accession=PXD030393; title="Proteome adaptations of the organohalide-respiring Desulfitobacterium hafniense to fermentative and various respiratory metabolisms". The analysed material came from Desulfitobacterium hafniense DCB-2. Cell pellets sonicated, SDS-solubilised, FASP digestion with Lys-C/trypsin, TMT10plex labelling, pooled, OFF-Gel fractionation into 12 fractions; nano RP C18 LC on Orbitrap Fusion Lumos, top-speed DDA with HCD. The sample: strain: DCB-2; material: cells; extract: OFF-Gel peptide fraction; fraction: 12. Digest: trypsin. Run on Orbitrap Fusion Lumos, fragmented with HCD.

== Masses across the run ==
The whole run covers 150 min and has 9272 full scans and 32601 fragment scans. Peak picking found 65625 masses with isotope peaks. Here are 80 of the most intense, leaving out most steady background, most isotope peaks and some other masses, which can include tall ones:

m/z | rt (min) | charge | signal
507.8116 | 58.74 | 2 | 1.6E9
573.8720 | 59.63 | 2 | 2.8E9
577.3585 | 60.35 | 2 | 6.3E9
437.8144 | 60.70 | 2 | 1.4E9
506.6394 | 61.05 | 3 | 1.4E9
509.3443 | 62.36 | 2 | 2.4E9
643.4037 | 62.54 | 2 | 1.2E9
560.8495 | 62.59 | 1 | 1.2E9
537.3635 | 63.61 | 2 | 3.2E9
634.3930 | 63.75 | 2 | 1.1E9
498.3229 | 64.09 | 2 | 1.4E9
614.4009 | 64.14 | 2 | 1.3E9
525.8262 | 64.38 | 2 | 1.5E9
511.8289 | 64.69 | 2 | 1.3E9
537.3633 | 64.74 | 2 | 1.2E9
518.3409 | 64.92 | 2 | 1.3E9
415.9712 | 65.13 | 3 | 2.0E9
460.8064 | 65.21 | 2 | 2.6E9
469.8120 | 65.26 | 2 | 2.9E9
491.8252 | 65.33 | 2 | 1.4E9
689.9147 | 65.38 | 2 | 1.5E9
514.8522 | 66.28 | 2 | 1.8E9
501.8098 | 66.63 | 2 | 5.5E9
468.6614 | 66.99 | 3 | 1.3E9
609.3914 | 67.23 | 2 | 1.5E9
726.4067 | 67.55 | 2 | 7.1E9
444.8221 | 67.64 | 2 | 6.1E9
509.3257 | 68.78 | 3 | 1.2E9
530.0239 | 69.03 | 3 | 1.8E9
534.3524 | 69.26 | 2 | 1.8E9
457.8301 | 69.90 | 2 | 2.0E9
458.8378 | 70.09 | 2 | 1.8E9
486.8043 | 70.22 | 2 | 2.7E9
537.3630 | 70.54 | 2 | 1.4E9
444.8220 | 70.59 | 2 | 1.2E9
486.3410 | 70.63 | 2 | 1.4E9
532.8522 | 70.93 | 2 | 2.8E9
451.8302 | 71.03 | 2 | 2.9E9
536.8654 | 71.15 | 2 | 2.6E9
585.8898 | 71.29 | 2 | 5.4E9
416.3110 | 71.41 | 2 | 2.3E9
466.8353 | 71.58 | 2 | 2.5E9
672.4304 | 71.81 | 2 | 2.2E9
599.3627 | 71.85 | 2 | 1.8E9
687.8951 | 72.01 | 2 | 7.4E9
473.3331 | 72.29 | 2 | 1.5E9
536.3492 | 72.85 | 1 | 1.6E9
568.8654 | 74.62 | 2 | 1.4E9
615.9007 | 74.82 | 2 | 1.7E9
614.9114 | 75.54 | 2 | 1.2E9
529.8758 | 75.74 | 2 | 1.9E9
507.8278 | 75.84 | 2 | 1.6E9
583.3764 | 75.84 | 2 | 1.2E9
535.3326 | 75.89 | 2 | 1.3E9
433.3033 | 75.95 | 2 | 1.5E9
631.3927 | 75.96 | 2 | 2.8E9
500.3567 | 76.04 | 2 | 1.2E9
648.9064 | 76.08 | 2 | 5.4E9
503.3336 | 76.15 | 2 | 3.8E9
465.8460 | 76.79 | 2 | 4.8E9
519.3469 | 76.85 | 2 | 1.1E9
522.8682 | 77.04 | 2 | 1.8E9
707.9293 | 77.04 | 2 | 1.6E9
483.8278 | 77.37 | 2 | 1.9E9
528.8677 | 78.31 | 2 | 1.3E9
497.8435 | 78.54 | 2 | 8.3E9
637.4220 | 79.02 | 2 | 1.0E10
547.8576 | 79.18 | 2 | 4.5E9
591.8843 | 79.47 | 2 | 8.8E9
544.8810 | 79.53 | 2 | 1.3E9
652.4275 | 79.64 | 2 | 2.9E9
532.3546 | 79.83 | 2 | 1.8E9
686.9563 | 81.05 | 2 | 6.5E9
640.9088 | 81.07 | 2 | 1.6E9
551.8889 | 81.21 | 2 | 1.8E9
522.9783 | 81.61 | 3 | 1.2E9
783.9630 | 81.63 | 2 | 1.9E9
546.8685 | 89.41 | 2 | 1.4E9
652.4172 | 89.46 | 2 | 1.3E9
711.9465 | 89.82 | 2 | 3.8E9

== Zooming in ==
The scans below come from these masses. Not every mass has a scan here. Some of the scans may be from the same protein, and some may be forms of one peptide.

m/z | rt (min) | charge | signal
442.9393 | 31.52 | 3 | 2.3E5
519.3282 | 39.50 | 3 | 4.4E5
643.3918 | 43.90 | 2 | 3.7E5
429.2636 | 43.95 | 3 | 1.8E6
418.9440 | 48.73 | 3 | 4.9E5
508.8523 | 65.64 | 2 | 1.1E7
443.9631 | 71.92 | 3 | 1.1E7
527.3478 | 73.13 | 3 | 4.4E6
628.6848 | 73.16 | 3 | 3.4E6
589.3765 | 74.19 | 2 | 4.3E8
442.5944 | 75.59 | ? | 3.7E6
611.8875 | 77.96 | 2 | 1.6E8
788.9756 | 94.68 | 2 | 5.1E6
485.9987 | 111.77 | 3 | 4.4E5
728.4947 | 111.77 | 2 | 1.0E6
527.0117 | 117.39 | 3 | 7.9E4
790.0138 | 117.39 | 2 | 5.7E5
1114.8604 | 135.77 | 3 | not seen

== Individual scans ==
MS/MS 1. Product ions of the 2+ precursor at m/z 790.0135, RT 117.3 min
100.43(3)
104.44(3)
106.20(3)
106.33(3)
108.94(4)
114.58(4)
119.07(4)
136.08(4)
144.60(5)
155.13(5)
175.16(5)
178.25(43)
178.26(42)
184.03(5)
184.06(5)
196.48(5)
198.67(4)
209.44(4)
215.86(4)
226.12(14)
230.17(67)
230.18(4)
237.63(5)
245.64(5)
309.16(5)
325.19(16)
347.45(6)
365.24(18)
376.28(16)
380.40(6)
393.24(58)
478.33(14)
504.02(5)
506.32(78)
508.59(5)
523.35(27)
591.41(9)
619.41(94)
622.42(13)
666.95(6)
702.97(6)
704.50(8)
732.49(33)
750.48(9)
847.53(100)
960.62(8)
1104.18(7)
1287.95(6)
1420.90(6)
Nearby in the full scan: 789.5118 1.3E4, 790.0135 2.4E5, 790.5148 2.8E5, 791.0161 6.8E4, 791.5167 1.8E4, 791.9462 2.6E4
Proposed peptide: [+229.1629]-YIIIPQVFK[+229.1629]
How sure: high
Also possible: n/a
Source protein: Polar amino acid ABC transporter, inner membrane subunit (Dhaf_3795, B8FRQ1)
What each peak is: y1 = 376.28, y2 = 523.35, y3 = 622.42, y4 = 750.48, y5 = 847.53, y6 = 960.62, b1 = 393.24, b2 = 506.32, b3 = 619.41, b4 = 732.49, a1 = 365.24, a2 = 478.33, a3 = 591.41, a4 = 704.50, int PQ = 226.12, int PQV = 325.19, immonium Y = 136.08, intact tag = 230.17

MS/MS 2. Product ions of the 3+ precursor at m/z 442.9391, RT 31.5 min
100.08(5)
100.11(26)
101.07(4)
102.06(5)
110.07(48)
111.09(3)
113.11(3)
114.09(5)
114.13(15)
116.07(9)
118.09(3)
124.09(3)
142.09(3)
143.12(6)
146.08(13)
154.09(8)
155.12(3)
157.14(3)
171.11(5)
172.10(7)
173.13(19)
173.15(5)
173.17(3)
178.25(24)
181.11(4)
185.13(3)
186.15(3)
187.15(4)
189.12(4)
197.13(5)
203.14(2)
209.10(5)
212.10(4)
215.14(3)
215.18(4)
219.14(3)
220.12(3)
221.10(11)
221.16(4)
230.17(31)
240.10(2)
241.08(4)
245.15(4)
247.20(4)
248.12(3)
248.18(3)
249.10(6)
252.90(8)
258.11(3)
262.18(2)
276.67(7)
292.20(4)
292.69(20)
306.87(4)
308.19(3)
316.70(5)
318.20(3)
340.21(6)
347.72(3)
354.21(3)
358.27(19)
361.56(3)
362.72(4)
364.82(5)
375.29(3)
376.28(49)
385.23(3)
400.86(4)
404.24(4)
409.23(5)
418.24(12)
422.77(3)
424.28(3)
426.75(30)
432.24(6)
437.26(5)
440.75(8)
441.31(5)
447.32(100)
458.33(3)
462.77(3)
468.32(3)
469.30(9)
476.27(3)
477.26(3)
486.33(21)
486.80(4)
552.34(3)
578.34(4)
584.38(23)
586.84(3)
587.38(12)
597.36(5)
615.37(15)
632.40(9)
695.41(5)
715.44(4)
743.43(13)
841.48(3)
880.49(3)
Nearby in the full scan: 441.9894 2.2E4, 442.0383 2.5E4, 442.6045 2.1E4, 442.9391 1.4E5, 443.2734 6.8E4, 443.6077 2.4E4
Proposed peptide: K[+229.1629]QEQHAK[+229.1629]
How sure: very low
Also possible: [+229.1629]-KQEQHAK[+229.1629] (very low)
Source protein: Trigger factor (tig, B8FVI1), if the peptide is right
What each peak is (top candidate): y1 = 376.28, y2 = 447.32, y3 = 584.38, y3^2 = 292.69, y5 = 841.48, b2 = 486.33, b3 = 615.37, b3^2 = 308.19, b4 = 743.43, b5 = 880.49, b5^2 = 440.75, b6^2 = 476.27, y1-H2O = 358.27, y4-NH3 = 695.41, b2-H2O = 468.32, b2-NH3 = 469.30, b3-H2O = 597.36, b5-NH3^2 = 432.24, a2 = 458.33, a3 = 587.38, a4 = 715.44, parent-NH3^3 = 437.26, int HA-CO = 181.11, int HA = 209.10, int QE-H2O = 240.10, int QE = 258.11, immonium Q = 101.07, immonium E = 102.06, immonium H = 110.07, intact tag = 230.17

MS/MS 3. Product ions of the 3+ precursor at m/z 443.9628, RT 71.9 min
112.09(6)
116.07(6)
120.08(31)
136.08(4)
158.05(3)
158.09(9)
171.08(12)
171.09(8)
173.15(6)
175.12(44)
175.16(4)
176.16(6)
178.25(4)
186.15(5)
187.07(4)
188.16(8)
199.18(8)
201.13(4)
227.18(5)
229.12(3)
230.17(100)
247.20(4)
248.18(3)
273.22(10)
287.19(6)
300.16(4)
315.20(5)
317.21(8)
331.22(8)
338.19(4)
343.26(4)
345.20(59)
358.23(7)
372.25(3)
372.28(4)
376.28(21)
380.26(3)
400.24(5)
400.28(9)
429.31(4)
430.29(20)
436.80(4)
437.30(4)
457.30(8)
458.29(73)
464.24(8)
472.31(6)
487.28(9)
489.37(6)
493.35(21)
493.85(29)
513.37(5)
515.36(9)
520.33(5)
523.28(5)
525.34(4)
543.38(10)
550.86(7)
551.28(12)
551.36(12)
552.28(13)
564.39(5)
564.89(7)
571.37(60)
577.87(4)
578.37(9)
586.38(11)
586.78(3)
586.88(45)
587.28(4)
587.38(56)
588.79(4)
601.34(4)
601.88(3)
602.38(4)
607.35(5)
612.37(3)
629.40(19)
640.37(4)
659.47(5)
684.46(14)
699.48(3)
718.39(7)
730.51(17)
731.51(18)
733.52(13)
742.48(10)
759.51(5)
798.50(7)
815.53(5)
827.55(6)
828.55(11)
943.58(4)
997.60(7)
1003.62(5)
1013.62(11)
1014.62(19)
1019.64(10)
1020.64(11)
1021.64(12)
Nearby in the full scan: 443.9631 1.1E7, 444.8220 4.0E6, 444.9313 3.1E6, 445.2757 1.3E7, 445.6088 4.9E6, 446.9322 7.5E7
Proposed peptide: [+229.1629]-DLLLNK[+229.1629]R
How sure: high
Also possible: n/a
Source protein: Septicolysin (Dhaf_3591, B8FQS1)
What each peak is: y1 = 175.12, y4 = 759.51, y4^2 = 380.26, y5^2 = 436.80, y6^2 = 493.35, b1 = 345.20, b2 = 458.29, b3 = 571.37, b4 = 684.46, b5 = 798.50, y1-NH3 = 158.09, y2-NH3 = 515.36, y3-NH3 = 629.40, y3-NH3^2 = 315.20, y4-NH3 = 742.48, a1 = 317.21, a2 = 430.29, a3 = 543.38, immonium R-NH3 = 112.09, intact tag = 230.17, y5^2 iso1 = 437.30

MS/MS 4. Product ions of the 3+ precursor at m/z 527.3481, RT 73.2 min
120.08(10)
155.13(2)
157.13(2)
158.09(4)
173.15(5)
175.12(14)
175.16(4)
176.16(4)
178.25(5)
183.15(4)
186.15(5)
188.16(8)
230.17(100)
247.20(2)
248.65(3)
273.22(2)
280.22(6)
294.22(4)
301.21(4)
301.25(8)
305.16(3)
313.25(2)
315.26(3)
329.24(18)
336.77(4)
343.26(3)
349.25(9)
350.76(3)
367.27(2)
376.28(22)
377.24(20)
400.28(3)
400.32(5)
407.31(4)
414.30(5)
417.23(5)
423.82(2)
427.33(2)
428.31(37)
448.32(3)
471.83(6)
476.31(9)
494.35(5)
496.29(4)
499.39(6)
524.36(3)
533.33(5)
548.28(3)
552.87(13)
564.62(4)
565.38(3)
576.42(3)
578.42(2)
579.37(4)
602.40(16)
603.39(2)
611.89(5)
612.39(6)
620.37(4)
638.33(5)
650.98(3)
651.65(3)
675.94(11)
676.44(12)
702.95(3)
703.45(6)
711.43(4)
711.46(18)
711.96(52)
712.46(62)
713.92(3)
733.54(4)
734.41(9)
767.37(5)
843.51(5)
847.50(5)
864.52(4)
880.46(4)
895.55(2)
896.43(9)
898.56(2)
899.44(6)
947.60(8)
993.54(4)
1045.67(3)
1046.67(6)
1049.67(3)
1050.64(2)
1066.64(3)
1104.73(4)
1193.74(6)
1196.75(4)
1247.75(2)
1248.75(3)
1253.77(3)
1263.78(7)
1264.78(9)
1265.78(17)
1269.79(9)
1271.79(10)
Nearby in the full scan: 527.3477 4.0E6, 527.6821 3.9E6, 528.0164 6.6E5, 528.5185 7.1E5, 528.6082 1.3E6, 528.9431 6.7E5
Proposed peptide: [+229.1629]-FVGSNLK[+229.1629]K[+229.1629]
How sure: high
Also possible: n/a
Source protein: Uncharacterized protein (Dhaf_0247, B8G0P6)
What each peak is: y1 = 376.28, y2 = 733.54, y2^2 = 367.27, y3^2 = 423.82, y5^2 = 524.36, y6 = 1104.73, y6^2 = 552.87, y7^2 = 602.40, b1 = 377.24, b2 = 476.31, b3 = 533.33, b4 = 620.37, b5 = 734.41, b6 = 847.50, a1 = 349.25, a2 = 448.32, immonium F = 120.08, intact tag = 230.17

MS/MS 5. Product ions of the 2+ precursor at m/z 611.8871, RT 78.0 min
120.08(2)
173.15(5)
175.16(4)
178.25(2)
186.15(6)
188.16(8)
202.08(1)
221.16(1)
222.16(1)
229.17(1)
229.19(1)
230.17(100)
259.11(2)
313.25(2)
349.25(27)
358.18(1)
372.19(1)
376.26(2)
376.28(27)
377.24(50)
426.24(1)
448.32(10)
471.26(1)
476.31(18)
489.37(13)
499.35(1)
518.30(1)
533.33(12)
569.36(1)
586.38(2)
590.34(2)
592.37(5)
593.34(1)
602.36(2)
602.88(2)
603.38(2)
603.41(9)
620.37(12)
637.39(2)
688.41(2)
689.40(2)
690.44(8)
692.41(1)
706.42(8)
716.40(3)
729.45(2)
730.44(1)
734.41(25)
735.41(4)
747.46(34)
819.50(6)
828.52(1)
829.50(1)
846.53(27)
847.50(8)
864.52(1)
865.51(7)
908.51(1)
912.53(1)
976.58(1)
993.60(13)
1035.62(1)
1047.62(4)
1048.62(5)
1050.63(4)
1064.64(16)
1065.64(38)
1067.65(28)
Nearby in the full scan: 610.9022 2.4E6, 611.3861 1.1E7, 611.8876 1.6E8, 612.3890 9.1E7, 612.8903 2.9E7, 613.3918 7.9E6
Relative to scan 4, the neutral mass is about 357.26 Da lighter. Shared peaks include that scan's b1, b2, b3, b4, b5, b6 and y1. Shifted by that mass: that scan's y6 to 747.46 (y5 here).
Proposed peptide: [+229.1629]-FVGSNLK[+229.1629]
How sure: high
Also possible: n/a
Source protein: Uncharacterized protein (Dhaf_0247, B8G0P6)
What each peak is: y1 = 376.28, y2 = 489.37, y3 = 603.41, y4 = 690.44, y5 = 747.46, y6 = 846.53, b1 = 377.24, b2 = 476.31, b3 = 533.33, b4 = 620.37, b5 = 734.41, b6 = 847.50, y3-NH3 = 586.38, y5-H2O = 729.45, y5-NH3 = 730.44, y6-H2O = 828.52, y6-NH3 = 829.50, b4-H2O = 602.36, b5-H2O = 716.40, a1 = 349.25, a2 = 448.32, a4 = 592.37, a5 = 706.42, a6 = 819.50, parent-H2O^2 = 602.88, parent-NH3^2 = 603.38, int SN = 202.08, int GSN = 259.11, int VGSN = 358.18, int GSNL = 372.19, immonium F = 120.08, intact tag = 230.17

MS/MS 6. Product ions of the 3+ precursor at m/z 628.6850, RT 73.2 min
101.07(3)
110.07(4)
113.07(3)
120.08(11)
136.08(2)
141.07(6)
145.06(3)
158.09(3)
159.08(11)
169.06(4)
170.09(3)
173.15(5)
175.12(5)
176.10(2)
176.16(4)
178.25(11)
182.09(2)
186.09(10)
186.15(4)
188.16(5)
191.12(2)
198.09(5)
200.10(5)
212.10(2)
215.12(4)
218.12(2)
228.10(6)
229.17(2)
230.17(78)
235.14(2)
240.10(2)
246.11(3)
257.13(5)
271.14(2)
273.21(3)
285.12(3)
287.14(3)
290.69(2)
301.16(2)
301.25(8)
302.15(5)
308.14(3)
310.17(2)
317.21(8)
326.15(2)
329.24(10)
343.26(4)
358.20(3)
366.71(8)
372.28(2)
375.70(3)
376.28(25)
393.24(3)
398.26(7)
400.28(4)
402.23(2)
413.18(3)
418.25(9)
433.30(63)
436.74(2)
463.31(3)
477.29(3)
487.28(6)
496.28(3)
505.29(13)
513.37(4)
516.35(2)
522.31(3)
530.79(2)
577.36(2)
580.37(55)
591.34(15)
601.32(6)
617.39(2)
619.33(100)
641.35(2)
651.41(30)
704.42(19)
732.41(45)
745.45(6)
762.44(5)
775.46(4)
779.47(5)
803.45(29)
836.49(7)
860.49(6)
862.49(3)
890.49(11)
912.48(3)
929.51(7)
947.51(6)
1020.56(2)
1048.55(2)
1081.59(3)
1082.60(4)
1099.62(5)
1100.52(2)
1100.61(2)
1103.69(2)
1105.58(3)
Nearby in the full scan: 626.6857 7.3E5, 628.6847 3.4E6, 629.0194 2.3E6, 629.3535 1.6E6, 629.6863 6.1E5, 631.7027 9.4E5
Proposed peptide: [+229.1629]-STSNLASGTGQAFGK[+229.1629]
How sure: high
Also possible: n/a
Source protein: PRC-barrel domain protein (Dhaf_0118, B8FZA4)
What each peak is: y1 = 376.28, y2 = 433.30, y3 = 580.37, y3^2 = 290.69, y4 = 651.41, y5 = 779.47, y6 = 836.49, y9 = 1081.59, b1 = 317.21, b2 = 418.25, b3 = 505.29, b4 = 619.33, b5 = 732.41, b6 = 803.45, b7 = 890.49, b8 = 947.51, b9 = 1048.55, b10 = 1105.58, y5-NH3 = 762.44, b3-H2O = 487.28, b4-H2O = 601.32, a3 = 477.29, a4 = 591.34, a5 = 704.42, a6 = 775.46, a7 = 862.49, a9 = 1020.56, int AS-H2O = 141.07, int SG = 145.06, int GQ-CO = 158.09, int AS = 159.08, int GQ = 186.09, int QA = 200.10, int SGT-H2O = 228.10, int SGT = 246.11, int GQA = 257.13, int TGQ = 287.14, immonium Q = 101.07, immonium F = 120.08, intact tag = 230.17

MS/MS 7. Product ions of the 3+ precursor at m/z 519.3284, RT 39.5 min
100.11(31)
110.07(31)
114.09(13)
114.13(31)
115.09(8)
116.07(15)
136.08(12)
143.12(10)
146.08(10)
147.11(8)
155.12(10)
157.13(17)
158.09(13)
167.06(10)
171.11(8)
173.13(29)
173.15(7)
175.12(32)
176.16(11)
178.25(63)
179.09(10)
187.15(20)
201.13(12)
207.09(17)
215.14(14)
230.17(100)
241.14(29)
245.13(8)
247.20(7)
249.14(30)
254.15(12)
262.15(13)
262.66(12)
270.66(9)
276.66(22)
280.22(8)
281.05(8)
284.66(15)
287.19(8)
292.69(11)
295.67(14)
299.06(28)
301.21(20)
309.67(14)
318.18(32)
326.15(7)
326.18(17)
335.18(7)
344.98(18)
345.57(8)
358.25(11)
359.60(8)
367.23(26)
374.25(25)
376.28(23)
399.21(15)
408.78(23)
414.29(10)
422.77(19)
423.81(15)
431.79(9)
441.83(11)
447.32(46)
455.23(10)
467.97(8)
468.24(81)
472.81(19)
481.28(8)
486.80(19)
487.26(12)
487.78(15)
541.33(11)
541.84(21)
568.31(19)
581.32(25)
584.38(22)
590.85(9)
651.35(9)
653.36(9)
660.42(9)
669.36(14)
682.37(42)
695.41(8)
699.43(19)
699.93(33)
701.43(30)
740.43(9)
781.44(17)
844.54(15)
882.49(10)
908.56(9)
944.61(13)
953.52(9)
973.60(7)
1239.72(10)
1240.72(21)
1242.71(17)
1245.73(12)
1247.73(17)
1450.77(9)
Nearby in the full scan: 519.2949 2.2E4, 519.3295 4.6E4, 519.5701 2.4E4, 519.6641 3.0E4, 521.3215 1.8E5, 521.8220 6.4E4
Proposed peptide: [+229.1629]-K[+229.1629]QEQHAK[+229.1629]
How sure: fairly high
Also possible: n/a
Source protein: Trigger factor (tig, B8FVI1)
What each peak is: y1 = 376.28, y2 = 447.32, y3 = 584.38, y3^2 = 292.69, b2^2 = 358.25, b3 = 844.54, b3^2 = 422.77, b4^2 = 486.80, b6^2 = 590.85, y4-NH3 = 695.41, immonium H = 110.07, intact tag = 230.17

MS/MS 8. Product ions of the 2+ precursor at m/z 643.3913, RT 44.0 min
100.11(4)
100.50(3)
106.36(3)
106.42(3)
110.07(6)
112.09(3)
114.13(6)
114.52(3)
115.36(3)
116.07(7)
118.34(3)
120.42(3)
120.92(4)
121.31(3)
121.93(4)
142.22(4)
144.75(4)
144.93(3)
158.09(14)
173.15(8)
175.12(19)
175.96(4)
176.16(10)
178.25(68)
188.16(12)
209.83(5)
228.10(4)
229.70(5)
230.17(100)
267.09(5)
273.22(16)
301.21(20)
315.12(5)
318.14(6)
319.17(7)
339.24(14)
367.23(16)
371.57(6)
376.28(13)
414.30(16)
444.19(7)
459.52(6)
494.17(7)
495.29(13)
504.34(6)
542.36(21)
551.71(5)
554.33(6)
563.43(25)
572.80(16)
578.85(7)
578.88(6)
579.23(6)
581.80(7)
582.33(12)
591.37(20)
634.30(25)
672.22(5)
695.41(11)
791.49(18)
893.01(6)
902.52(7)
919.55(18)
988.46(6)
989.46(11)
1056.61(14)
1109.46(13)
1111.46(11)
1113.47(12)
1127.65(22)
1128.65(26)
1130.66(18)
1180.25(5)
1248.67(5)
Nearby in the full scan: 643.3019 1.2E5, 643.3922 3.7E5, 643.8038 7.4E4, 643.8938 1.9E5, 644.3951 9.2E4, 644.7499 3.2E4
Proposed peptide: [+229.1629]-HQSISQK[+229.1629]
How sure: high
Also possible: n/a
Source protein: UPF0122 protein Dhaf_3762 (Dhaf_3762, B8FRL8)
What each peak is: y1 = 376.28, y2 = 504.34, y3 = 591.37, y5 = 791.49, y6 = 919.55, b1 = 367.23, b2 = 495.29, b3 = 582.33, b4 = 695.41, y6-NH3 = 902.52, a1 = 339.24, a3 = 554.33, immonium H = 110.07, intact tag = 230.17

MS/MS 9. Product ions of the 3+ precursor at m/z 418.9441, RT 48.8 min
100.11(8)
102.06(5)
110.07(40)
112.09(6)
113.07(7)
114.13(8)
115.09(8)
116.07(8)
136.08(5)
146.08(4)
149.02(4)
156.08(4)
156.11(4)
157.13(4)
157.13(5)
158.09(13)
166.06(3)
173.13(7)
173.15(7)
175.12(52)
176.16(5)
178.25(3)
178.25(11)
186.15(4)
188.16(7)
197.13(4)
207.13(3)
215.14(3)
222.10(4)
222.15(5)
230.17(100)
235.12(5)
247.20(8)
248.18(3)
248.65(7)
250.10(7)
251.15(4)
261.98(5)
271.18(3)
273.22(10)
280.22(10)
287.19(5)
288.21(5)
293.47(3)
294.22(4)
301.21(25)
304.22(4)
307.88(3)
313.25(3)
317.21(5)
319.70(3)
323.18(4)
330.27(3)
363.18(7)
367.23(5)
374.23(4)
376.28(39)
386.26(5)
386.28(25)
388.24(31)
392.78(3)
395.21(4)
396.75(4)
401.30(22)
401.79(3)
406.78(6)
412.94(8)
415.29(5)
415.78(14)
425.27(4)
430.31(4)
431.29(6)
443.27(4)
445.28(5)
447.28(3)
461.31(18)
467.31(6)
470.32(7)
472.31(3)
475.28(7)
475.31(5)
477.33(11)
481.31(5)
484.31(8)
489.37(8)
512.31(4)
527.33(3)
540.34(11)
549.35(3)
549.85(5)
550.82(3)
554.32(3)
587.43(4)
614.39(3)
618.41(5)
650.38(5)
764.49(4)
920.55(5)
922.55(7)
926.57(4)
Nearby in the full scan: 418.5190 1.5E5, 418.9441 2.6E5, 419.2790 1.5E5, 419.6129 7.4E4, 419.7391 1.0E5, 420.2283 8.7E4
Proposed peptide: no reliable match

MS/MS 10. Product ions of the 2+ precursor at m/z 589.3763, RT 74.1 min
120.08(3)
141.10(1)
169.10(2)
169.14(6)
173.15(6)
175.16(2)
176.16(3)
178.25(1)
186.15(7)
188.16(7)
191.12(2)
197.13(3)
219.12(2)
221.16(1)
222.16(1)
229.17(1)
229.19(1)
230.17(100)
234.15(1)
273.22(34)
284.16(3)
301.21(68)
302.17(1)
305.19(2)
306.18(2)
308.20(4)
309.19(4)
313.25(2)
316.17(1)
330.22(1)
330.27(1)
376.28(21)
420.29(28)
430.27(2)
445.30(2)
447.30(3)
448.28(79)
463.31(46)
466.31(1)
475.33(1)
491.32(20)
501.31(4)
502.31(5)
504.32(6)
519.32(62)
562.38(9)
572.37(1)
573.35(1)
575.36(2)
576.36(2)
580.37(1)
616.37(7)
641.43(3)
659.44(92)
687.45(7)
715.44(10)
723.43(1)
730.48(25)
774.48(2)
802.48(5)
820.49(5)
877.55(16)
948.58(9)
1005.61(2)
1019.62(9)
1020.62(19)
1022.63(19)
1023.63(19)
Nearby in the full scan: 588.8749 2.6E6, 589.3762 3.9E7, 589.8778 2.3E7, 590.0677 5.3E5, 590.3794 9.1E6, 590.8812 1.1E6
Proposed peptide: [+229.1629]-AFAPVSK[+229.1629]
How sure: high
Also possible: n/a
Source protein: Uncharacterized protein (Dhaf_0247, B8G0P6)
What each peak is: y1 = 376.28, y2 = 463.31, y3 = 562.38, y4 = 659.44, y4^2 = 330.22, y5 = 730.48, y6 = 877.55, b1 = 301.21, b2 = 448.28, b3 = 519.32, b4 = 616.37, b5 = 715.44, b6 = 802.48, y2-H2O = 445.30, y4-H2O = 641.43, b2-H2O = 430.27, b3-H2O = 501.31, a1 = 273.22, a2 = 420.29, a3 = 491.32, a5 = 687.45, a6 = 774.48, parent-H2O^2 = 580.37, int AP-CO = 141.10, int AP = 169.10, int PV-CO = 169.14, int FA-CO = 191.12, int PV = 197.13, int FA = 219.12, int PVS = 284.16, int FAP = 316.17, immonium F = 120.08, intact tag = 230.17

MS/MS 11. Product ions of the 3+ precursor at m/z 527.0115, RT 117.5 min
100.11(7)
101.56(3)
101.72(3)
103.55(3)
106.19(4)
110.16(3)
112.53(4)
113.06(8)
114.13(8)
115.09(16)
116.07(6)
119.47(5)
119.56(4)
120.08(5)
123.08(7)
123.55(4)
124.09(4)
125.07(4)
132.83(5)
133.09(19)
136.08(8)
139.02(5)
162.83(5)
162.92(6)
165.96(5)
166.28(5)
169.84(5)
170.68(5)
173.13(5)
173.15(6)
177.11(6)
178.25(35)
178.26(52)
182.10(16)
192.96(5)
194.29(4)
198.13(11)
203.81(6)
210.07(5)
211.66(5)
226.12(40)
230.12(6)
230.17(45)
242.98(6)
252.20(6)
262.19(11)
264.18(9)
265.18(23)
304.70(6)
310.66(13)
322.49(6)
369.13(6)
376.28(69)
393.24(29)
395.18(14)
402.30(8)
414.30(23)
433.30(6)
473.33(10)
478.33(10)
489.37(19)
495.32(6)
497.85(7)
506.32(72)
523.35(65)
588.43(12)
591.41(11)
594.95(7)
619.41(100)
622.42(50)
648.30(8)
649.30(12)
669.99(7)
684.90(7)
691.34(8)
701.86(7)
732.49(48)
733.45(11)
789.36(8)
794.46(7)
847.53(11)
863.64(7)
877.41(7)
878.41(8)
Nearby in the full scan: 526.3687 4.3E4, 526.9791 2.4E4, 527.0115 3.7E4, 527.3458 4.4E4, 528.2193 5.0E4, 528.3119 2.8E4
The same neutral mass as scan 1, at another charge and at about the same time. The peaks in common include scan 1's b1, b2, b3, b4, y1, y2, y3 and y5.
Proposed peptide: [+229.1629]-YIIIPQVFK[+229.1629]
How sure: high
Also possible: n/a
Source protein: Polar amino acid ABC transporter, inner membrane subunit (Dhaf_3795, B8FRQ1)
What each peak is: y1 = 376.28, y2 = 523.35, y3 = 622.42, y5 = 847.53, b1 = 393.24, b2 = 506.32, b3 = 619.41, b4 = 732.49, y4-NH3 = 733.45, a2 = 478.33, a3 = 591.41, int PQ-CO = 198.13, int PQ = 226.12, immonium F = 120.08, immonium Y = 136.08, intact tag = 230.17

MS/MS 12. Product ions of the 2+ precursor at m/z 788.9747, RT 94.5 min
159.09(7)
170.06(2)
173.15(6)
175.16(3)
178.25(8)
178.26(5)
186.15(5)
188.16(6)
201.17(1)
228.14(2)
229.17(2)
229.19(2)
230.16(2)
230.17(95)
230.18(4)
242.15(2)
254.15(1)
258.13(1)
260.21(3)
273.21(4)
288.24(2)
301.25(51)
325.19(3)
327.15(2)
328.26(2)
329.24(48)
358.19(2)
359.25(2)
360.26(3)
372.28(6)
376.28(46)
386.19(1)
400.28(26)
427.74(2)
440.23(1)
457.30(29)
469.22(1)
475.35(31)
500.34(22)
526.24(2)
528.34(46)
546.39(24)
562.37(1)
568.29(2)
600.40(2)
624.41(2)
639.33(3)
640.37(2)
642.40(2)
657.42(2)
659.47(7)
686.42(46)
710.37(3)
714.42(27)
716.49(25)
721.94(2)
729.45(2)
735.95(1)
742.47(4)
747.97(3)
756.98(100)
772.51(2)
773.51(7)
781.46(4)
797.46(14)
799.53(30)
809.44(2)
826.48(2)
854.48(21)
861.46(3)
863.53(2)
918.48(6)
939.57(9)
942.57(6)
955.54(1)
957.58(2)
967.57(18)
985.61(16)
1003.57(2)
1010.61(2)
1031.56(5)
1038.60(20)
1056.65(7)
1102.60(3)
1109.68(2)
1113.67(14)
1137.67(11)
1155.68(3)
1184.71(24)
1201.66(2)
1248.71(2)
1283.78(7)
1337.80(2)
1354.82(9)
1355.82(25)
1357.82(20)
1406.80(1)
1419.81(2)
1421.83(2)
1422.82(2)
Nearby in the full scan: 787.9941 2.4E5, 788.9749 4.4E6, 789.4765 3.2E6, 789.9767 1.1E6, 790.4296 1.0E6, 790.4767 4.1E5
Proposed peptide: [+229.1629]-VAGAWM[+15.9949]GLAVK[+229.1629]
How sure: high
Also possible: n/a
Source protein: Uncharacterized protein (Dhaf_0247, B8G0P6)
What each peak is: y1 = 376.28, y2 = 475.35, y3 = 546.39, y4 = 659.47, y5 = 716.49, y6 = 863.53, y10 = 1248.71, b1 = 329.24, b2 = 400.28, b3 = 457.30, b4 = 528.34, b5 = 714.42, b6 = 861.46, b7 = 918.48, b8 = 1031.56, b9 = 1102.60, b10 = 1201.66, y1-NH3 = 359.25, y6-CH4SO = 799.53, y7-CH4SO = 985.61, y8-CH4SO = 1056.65, y9-CH4SO = 1113.67, y10-CH4SO = 1184.71, b6-CH4SO = 797.46, b7-CH4SO = 854.48, b8-CH4SO = 967.57, b9-CH4SO = 1038.60, b10-CH4SO = 1137.67, a1 = 301.25, a2 = 372.28, a4 = 500.34, a5 = 686.42, a8 = 1003.57, parent-CH4SO^2 = 756.98, int GLA = 242.15, int AGAW = 386.19, immonium W = 159.09, intact tag = 230.17

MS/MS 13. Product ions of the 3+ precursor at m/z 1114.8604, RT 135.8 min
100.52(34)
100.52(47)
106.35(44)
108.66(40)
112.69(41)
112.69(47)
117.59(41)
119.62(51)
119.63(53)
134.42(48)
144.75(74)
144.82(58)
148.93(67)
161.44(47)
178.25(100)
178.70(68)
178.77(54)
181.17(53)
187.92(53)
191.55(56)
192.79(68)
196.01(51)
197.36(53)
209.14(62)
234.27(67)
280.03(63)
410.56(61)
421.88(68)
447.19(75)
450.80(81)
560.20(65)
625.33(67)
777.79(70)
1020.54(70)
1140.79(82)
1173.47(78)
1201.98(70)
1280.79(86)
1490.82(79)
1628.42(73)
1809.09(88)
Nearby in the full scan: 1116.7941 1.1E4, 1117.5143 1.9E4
Proposed peptide: no confident match

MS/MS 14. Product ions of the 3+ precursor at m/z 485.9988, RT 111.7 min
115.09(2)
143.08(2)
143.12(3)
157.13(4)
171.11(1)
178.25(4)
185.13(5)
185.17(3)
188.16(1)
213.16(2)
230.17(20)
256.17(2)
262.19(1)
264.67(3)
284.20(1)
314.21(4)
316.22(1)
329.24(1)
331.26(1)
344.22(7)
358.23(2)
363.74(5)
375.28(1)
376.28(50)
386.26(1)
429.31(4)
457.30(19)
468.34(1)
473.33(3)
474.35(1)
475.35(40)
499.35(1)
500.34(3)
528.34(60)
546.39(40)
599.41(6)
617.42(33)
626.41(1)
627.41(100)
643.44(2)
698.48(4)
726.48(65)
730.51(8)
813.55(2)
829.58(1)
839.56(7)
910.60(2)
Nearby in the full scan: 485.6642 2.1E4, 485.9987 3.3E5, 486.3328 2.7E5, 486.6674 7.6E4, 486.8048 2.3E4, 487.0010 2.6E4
Proposed peptide: [+229.1629]-NLAVVLAAVK[+229.1629]
How sure: high
Also possible: n/a
Source protein: Oxidoreductase domain protein (Dhaf_2064, B8FRW3)
What each peak is: y1 = 376.28, y2 = 475.35, y3 = 546.39, y4 = 617.42, y5 = 730.51, y6 = 829.58, y8^2 = 500.34, b1 = 344.22, b2 = 457.30, b3 = 528.34, b4 = 627.41, b5 = 726.48, b6 = 839.56, b7 = 910.60, y4-H2O = 599.41, a1 = 316.22, a2 = 429.31, a5 = 698.48, int AA-CO = 115.09, int AA = 143.08, int AV-CO = 143.12, int LA-CO = 157.13, int AV = 171.11, int LA = 185.13, int VL-CO = 185.17, int VL = 213.16, int LAA = 256.17, int LAV = 284.20, intact tag = 230.17

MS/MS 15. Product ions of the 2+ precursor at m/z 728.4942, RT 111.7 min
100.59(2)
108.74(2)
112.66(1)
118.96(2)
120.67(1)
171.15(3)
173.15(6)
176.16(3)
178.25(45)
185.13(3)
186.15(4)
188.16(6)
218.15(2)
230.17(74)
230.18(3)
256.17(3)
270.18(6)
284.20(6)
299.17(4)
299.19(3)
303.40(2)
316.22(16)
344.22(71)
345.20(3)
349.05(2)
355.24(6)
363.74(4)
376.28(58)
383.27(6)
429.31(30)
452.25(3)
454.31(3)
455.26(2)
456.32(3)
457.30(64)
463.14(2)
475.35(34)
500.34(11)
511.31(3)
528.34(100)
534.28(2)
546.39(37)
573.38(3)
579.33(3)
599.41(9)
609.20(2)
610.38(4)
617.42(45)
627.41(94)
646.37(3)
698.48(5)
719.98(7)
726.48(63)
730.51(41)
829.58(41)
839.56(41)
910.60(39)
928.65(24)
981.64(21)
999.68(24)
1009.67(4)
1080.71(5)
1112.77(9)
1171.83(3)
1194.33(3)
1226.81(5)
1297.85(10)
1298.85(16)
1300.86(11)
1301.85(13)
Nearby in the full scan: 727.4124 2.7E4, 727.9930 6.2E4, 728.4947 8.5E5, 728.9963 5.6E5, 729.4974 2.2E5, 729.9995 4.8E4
Same neutral mass as scan 14, in a different charge state and at about the same time. Shared peaks include scan 14's b7, y1, y2, y3, y4, y5, y6 and y8^2.
Proposed peptide: [+229.1629]-NLAVVLAAVK[+229.1629]
How sure: high
Also possible: n/a
Source protein: Oxidoreductase domain protein (Dhaf_2064, B8FRW3)
What each peak is: y1 = 376.28, y2 = 475.35, y3 = 546.39, y4 = 617.42, y5 = 730.51, y6 = 829.58, y7 = 928.65, y8 = 999.68, y8^2 = 500.34, y9 = 1112.77, b1 = 344.22, b2 = 457.30, b3 = 528.34, b4 = 627.41, b5 = 726.48, b6 = 839.56, b7 = 910.60, b8 = 981.64, b9 = 1080.71, y4-H2O = 599.41, b3-NH3 = 511.31, b4-NH3 = 610.38, a1 = 316.22, a2 = 429.31, a5 = 698.48, parent-NH3^2 = 719.98, int LA = 185.13, int LAA = 256.17, int AVV = 270.18, int LAV = 284.20, int VLAA = 355.24, int LAVV = 383.27, intact tag = 230.17

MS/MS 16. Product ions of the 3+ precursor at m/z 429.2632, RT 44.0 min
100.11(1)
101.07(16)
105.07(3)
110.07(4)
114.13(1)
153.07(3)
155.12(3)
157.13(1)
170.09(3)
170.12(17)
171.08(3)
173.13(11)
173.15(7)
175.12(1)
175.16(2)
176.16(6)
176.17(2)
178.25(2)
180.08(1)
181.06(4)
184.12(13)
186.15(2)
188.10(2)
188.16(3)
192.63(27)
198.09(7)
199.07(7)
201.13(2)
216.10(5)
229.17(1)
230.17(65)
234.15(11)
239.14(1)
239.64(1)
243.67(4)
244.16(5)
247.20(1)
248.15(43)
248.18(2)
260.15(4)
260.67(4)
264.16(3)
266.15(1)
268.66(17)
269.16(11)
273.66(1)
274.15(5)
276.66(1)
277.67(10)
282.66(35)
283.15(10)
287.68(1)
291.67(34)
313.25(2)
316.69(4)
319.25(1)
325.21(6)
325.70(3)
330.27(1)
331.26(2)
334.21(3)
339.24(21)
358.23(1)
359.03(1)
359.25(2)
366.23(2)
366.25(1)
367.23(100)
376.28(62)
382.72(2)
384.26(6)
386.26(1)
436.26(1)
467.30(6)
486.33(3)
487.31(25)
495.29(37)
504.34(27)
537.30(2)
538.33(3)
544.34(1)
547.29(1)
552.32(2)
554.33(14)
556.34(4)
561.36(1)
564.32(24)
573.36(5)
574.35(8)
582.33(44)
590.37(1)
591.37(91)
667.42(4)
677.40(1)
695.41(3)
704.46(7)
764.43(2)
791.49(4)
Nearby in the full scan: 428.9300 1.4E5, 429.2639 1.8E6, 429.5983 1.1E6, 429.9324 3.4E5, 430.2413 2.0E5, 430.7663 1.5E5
The same neutral mass as scan 8, at another charge and at about the same time. Recurring here: that scan's b1, b2, b3, b4, y1, y2, y3 and y5.
Proposed peptide: [+229.1629]-HQSISQK[+229.1629]
How sure: high
Also possible: n/a
Source protein: UPF0122 protein Dhaf_3762 (Dhaf_3762, B8FRL8)
What each peak is: y1 = 376.28, y2 = 504.34, y3 = 591.37, y4 = 704.46, y5 = 791.49, b1 = 367.23, b1^2 = 184.12, b2 = 495.29, b2^2 = 248.15, b3 = 582.33, b3^2 = 291.67, b4 = 695.41, y1-NH3 = 359.25, y2-H2O = 486.33, y2-NH3 = 487.31, y2-NH3^2 = 244.16, y3-H2O = 573.36, y3-NH3 = 574.35, y3-NH3^2 = 287.68, b2-H2O^2 = 239.14, b2-NH3^2 = 239.64, b3-H2O = 564.32, b3-H2O^2 = 282.66, b3-NH3^2 = 283.15, b4-H2O = 677.40, b5-H2O = 764.43, b5-H2O^2 = 382.72, a1 = 339.24, a2 = 467.30, a3 = 554.33, a4 = 667.42, int SI-CO = 173.13, int QS-CO = 188.10, int QS-H2O = 198.09, int SI = 201.13, int QS = 216.10, immonium Q = 101.07, immonium H = 110.07, intact tag = 230.17

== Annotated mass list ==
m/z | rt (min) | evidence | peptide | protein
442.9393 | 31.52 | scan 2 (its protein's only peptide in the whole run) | K[+229.1629]QEQHAK[+229.1629] (only a guess) | tig, if the peptide is right (rests on one peptide)
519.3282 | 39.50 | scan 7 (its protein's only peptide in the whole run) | [+229.1629]-K[+229.1629]QEQHAK[+229.1629] | tig (rests on one peptide)
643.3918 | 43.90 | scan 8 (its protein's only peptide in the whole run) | [+229.1629]-HQSISQK[+229.1629] | UPF0122 protein Dhaf_3762 (B8FRL8) (rests on one peptide)
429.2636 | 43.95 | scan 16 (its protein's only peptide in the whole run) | [+229.1629]-HQSISQK[+229.1629] | UPF0122 protein Dhaf_3762 (B8FRL8) (rests on one peptide)
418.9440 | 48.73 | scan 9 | unassigned | -
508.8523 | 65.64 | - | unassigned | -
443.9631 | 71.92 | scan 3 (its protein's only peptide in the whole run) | [+229.1629]-DLLLNK[+229.1629]R | Septicolysin (B8FQS1) (rests on one peptide)
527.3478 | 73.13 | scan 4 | [+229.1629]-FVGSNLK[+229.1629]K[+229.1629] | Uncharacterized protein (B8G0P6)
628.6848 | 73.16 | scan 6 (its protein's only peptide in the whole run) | [+229.1629]-STSNLASGTGQAFGK[+229.1629] | PRC-barrel domain protein (B8FZA4) (rests on one peptide)
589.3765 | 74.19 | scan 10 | [+229.1629]-AFAPVSK[+229.1629] | Uncharacterized protein (B8G0P6)
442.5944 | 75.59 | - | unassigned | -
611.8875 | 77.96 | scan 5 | [+229.1629]-FVGSNLK[+229.1629] | Uncharacterized protein (B8G0P6)
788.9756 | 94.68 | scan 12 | [+229.1629]-VAGAWM[+15.9949]GLAVK[+229.1629] | Uncharacterized protein (B8G0P6)
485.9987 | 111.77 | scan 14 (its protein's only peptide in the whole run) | [+229.1629]-NLAVVLAAVK[+229.1629] | Oxidoreductase domain protein (B8FRW3) (rests on one peptide)
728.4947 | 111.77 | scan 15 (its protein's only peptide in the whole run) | [+229.1629]-NLAVVLAAVK[+229.1629] | Oxidoreductase domain protein (B8FRW3) (rests on one peptide)
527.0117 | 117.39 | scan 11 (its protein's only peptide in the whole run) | [+229.1629]-YIIIPQVFK[+229.1629] | Polar amino acid ABC transporter, inner membrane subunit (B8FRQ1) (rests on one peptide)
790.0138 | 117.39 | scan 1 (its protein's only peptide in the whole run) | [+229.1629]-YIIIPQVFK[+229.1629] | Polar amino acid ABC transporter, inner membrane subunit (B8FRQ1) (rests on one peptide)
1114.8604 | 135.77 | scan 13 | unassigned | -

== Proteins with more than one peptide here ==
- Scans 4, 5, 10 and 12: 4 peptides of Uncharacterized protein (Dhaf_0247, B8G0P6). These scans cover residues 55-61, 88-95 and 293-303 of its 489 residues.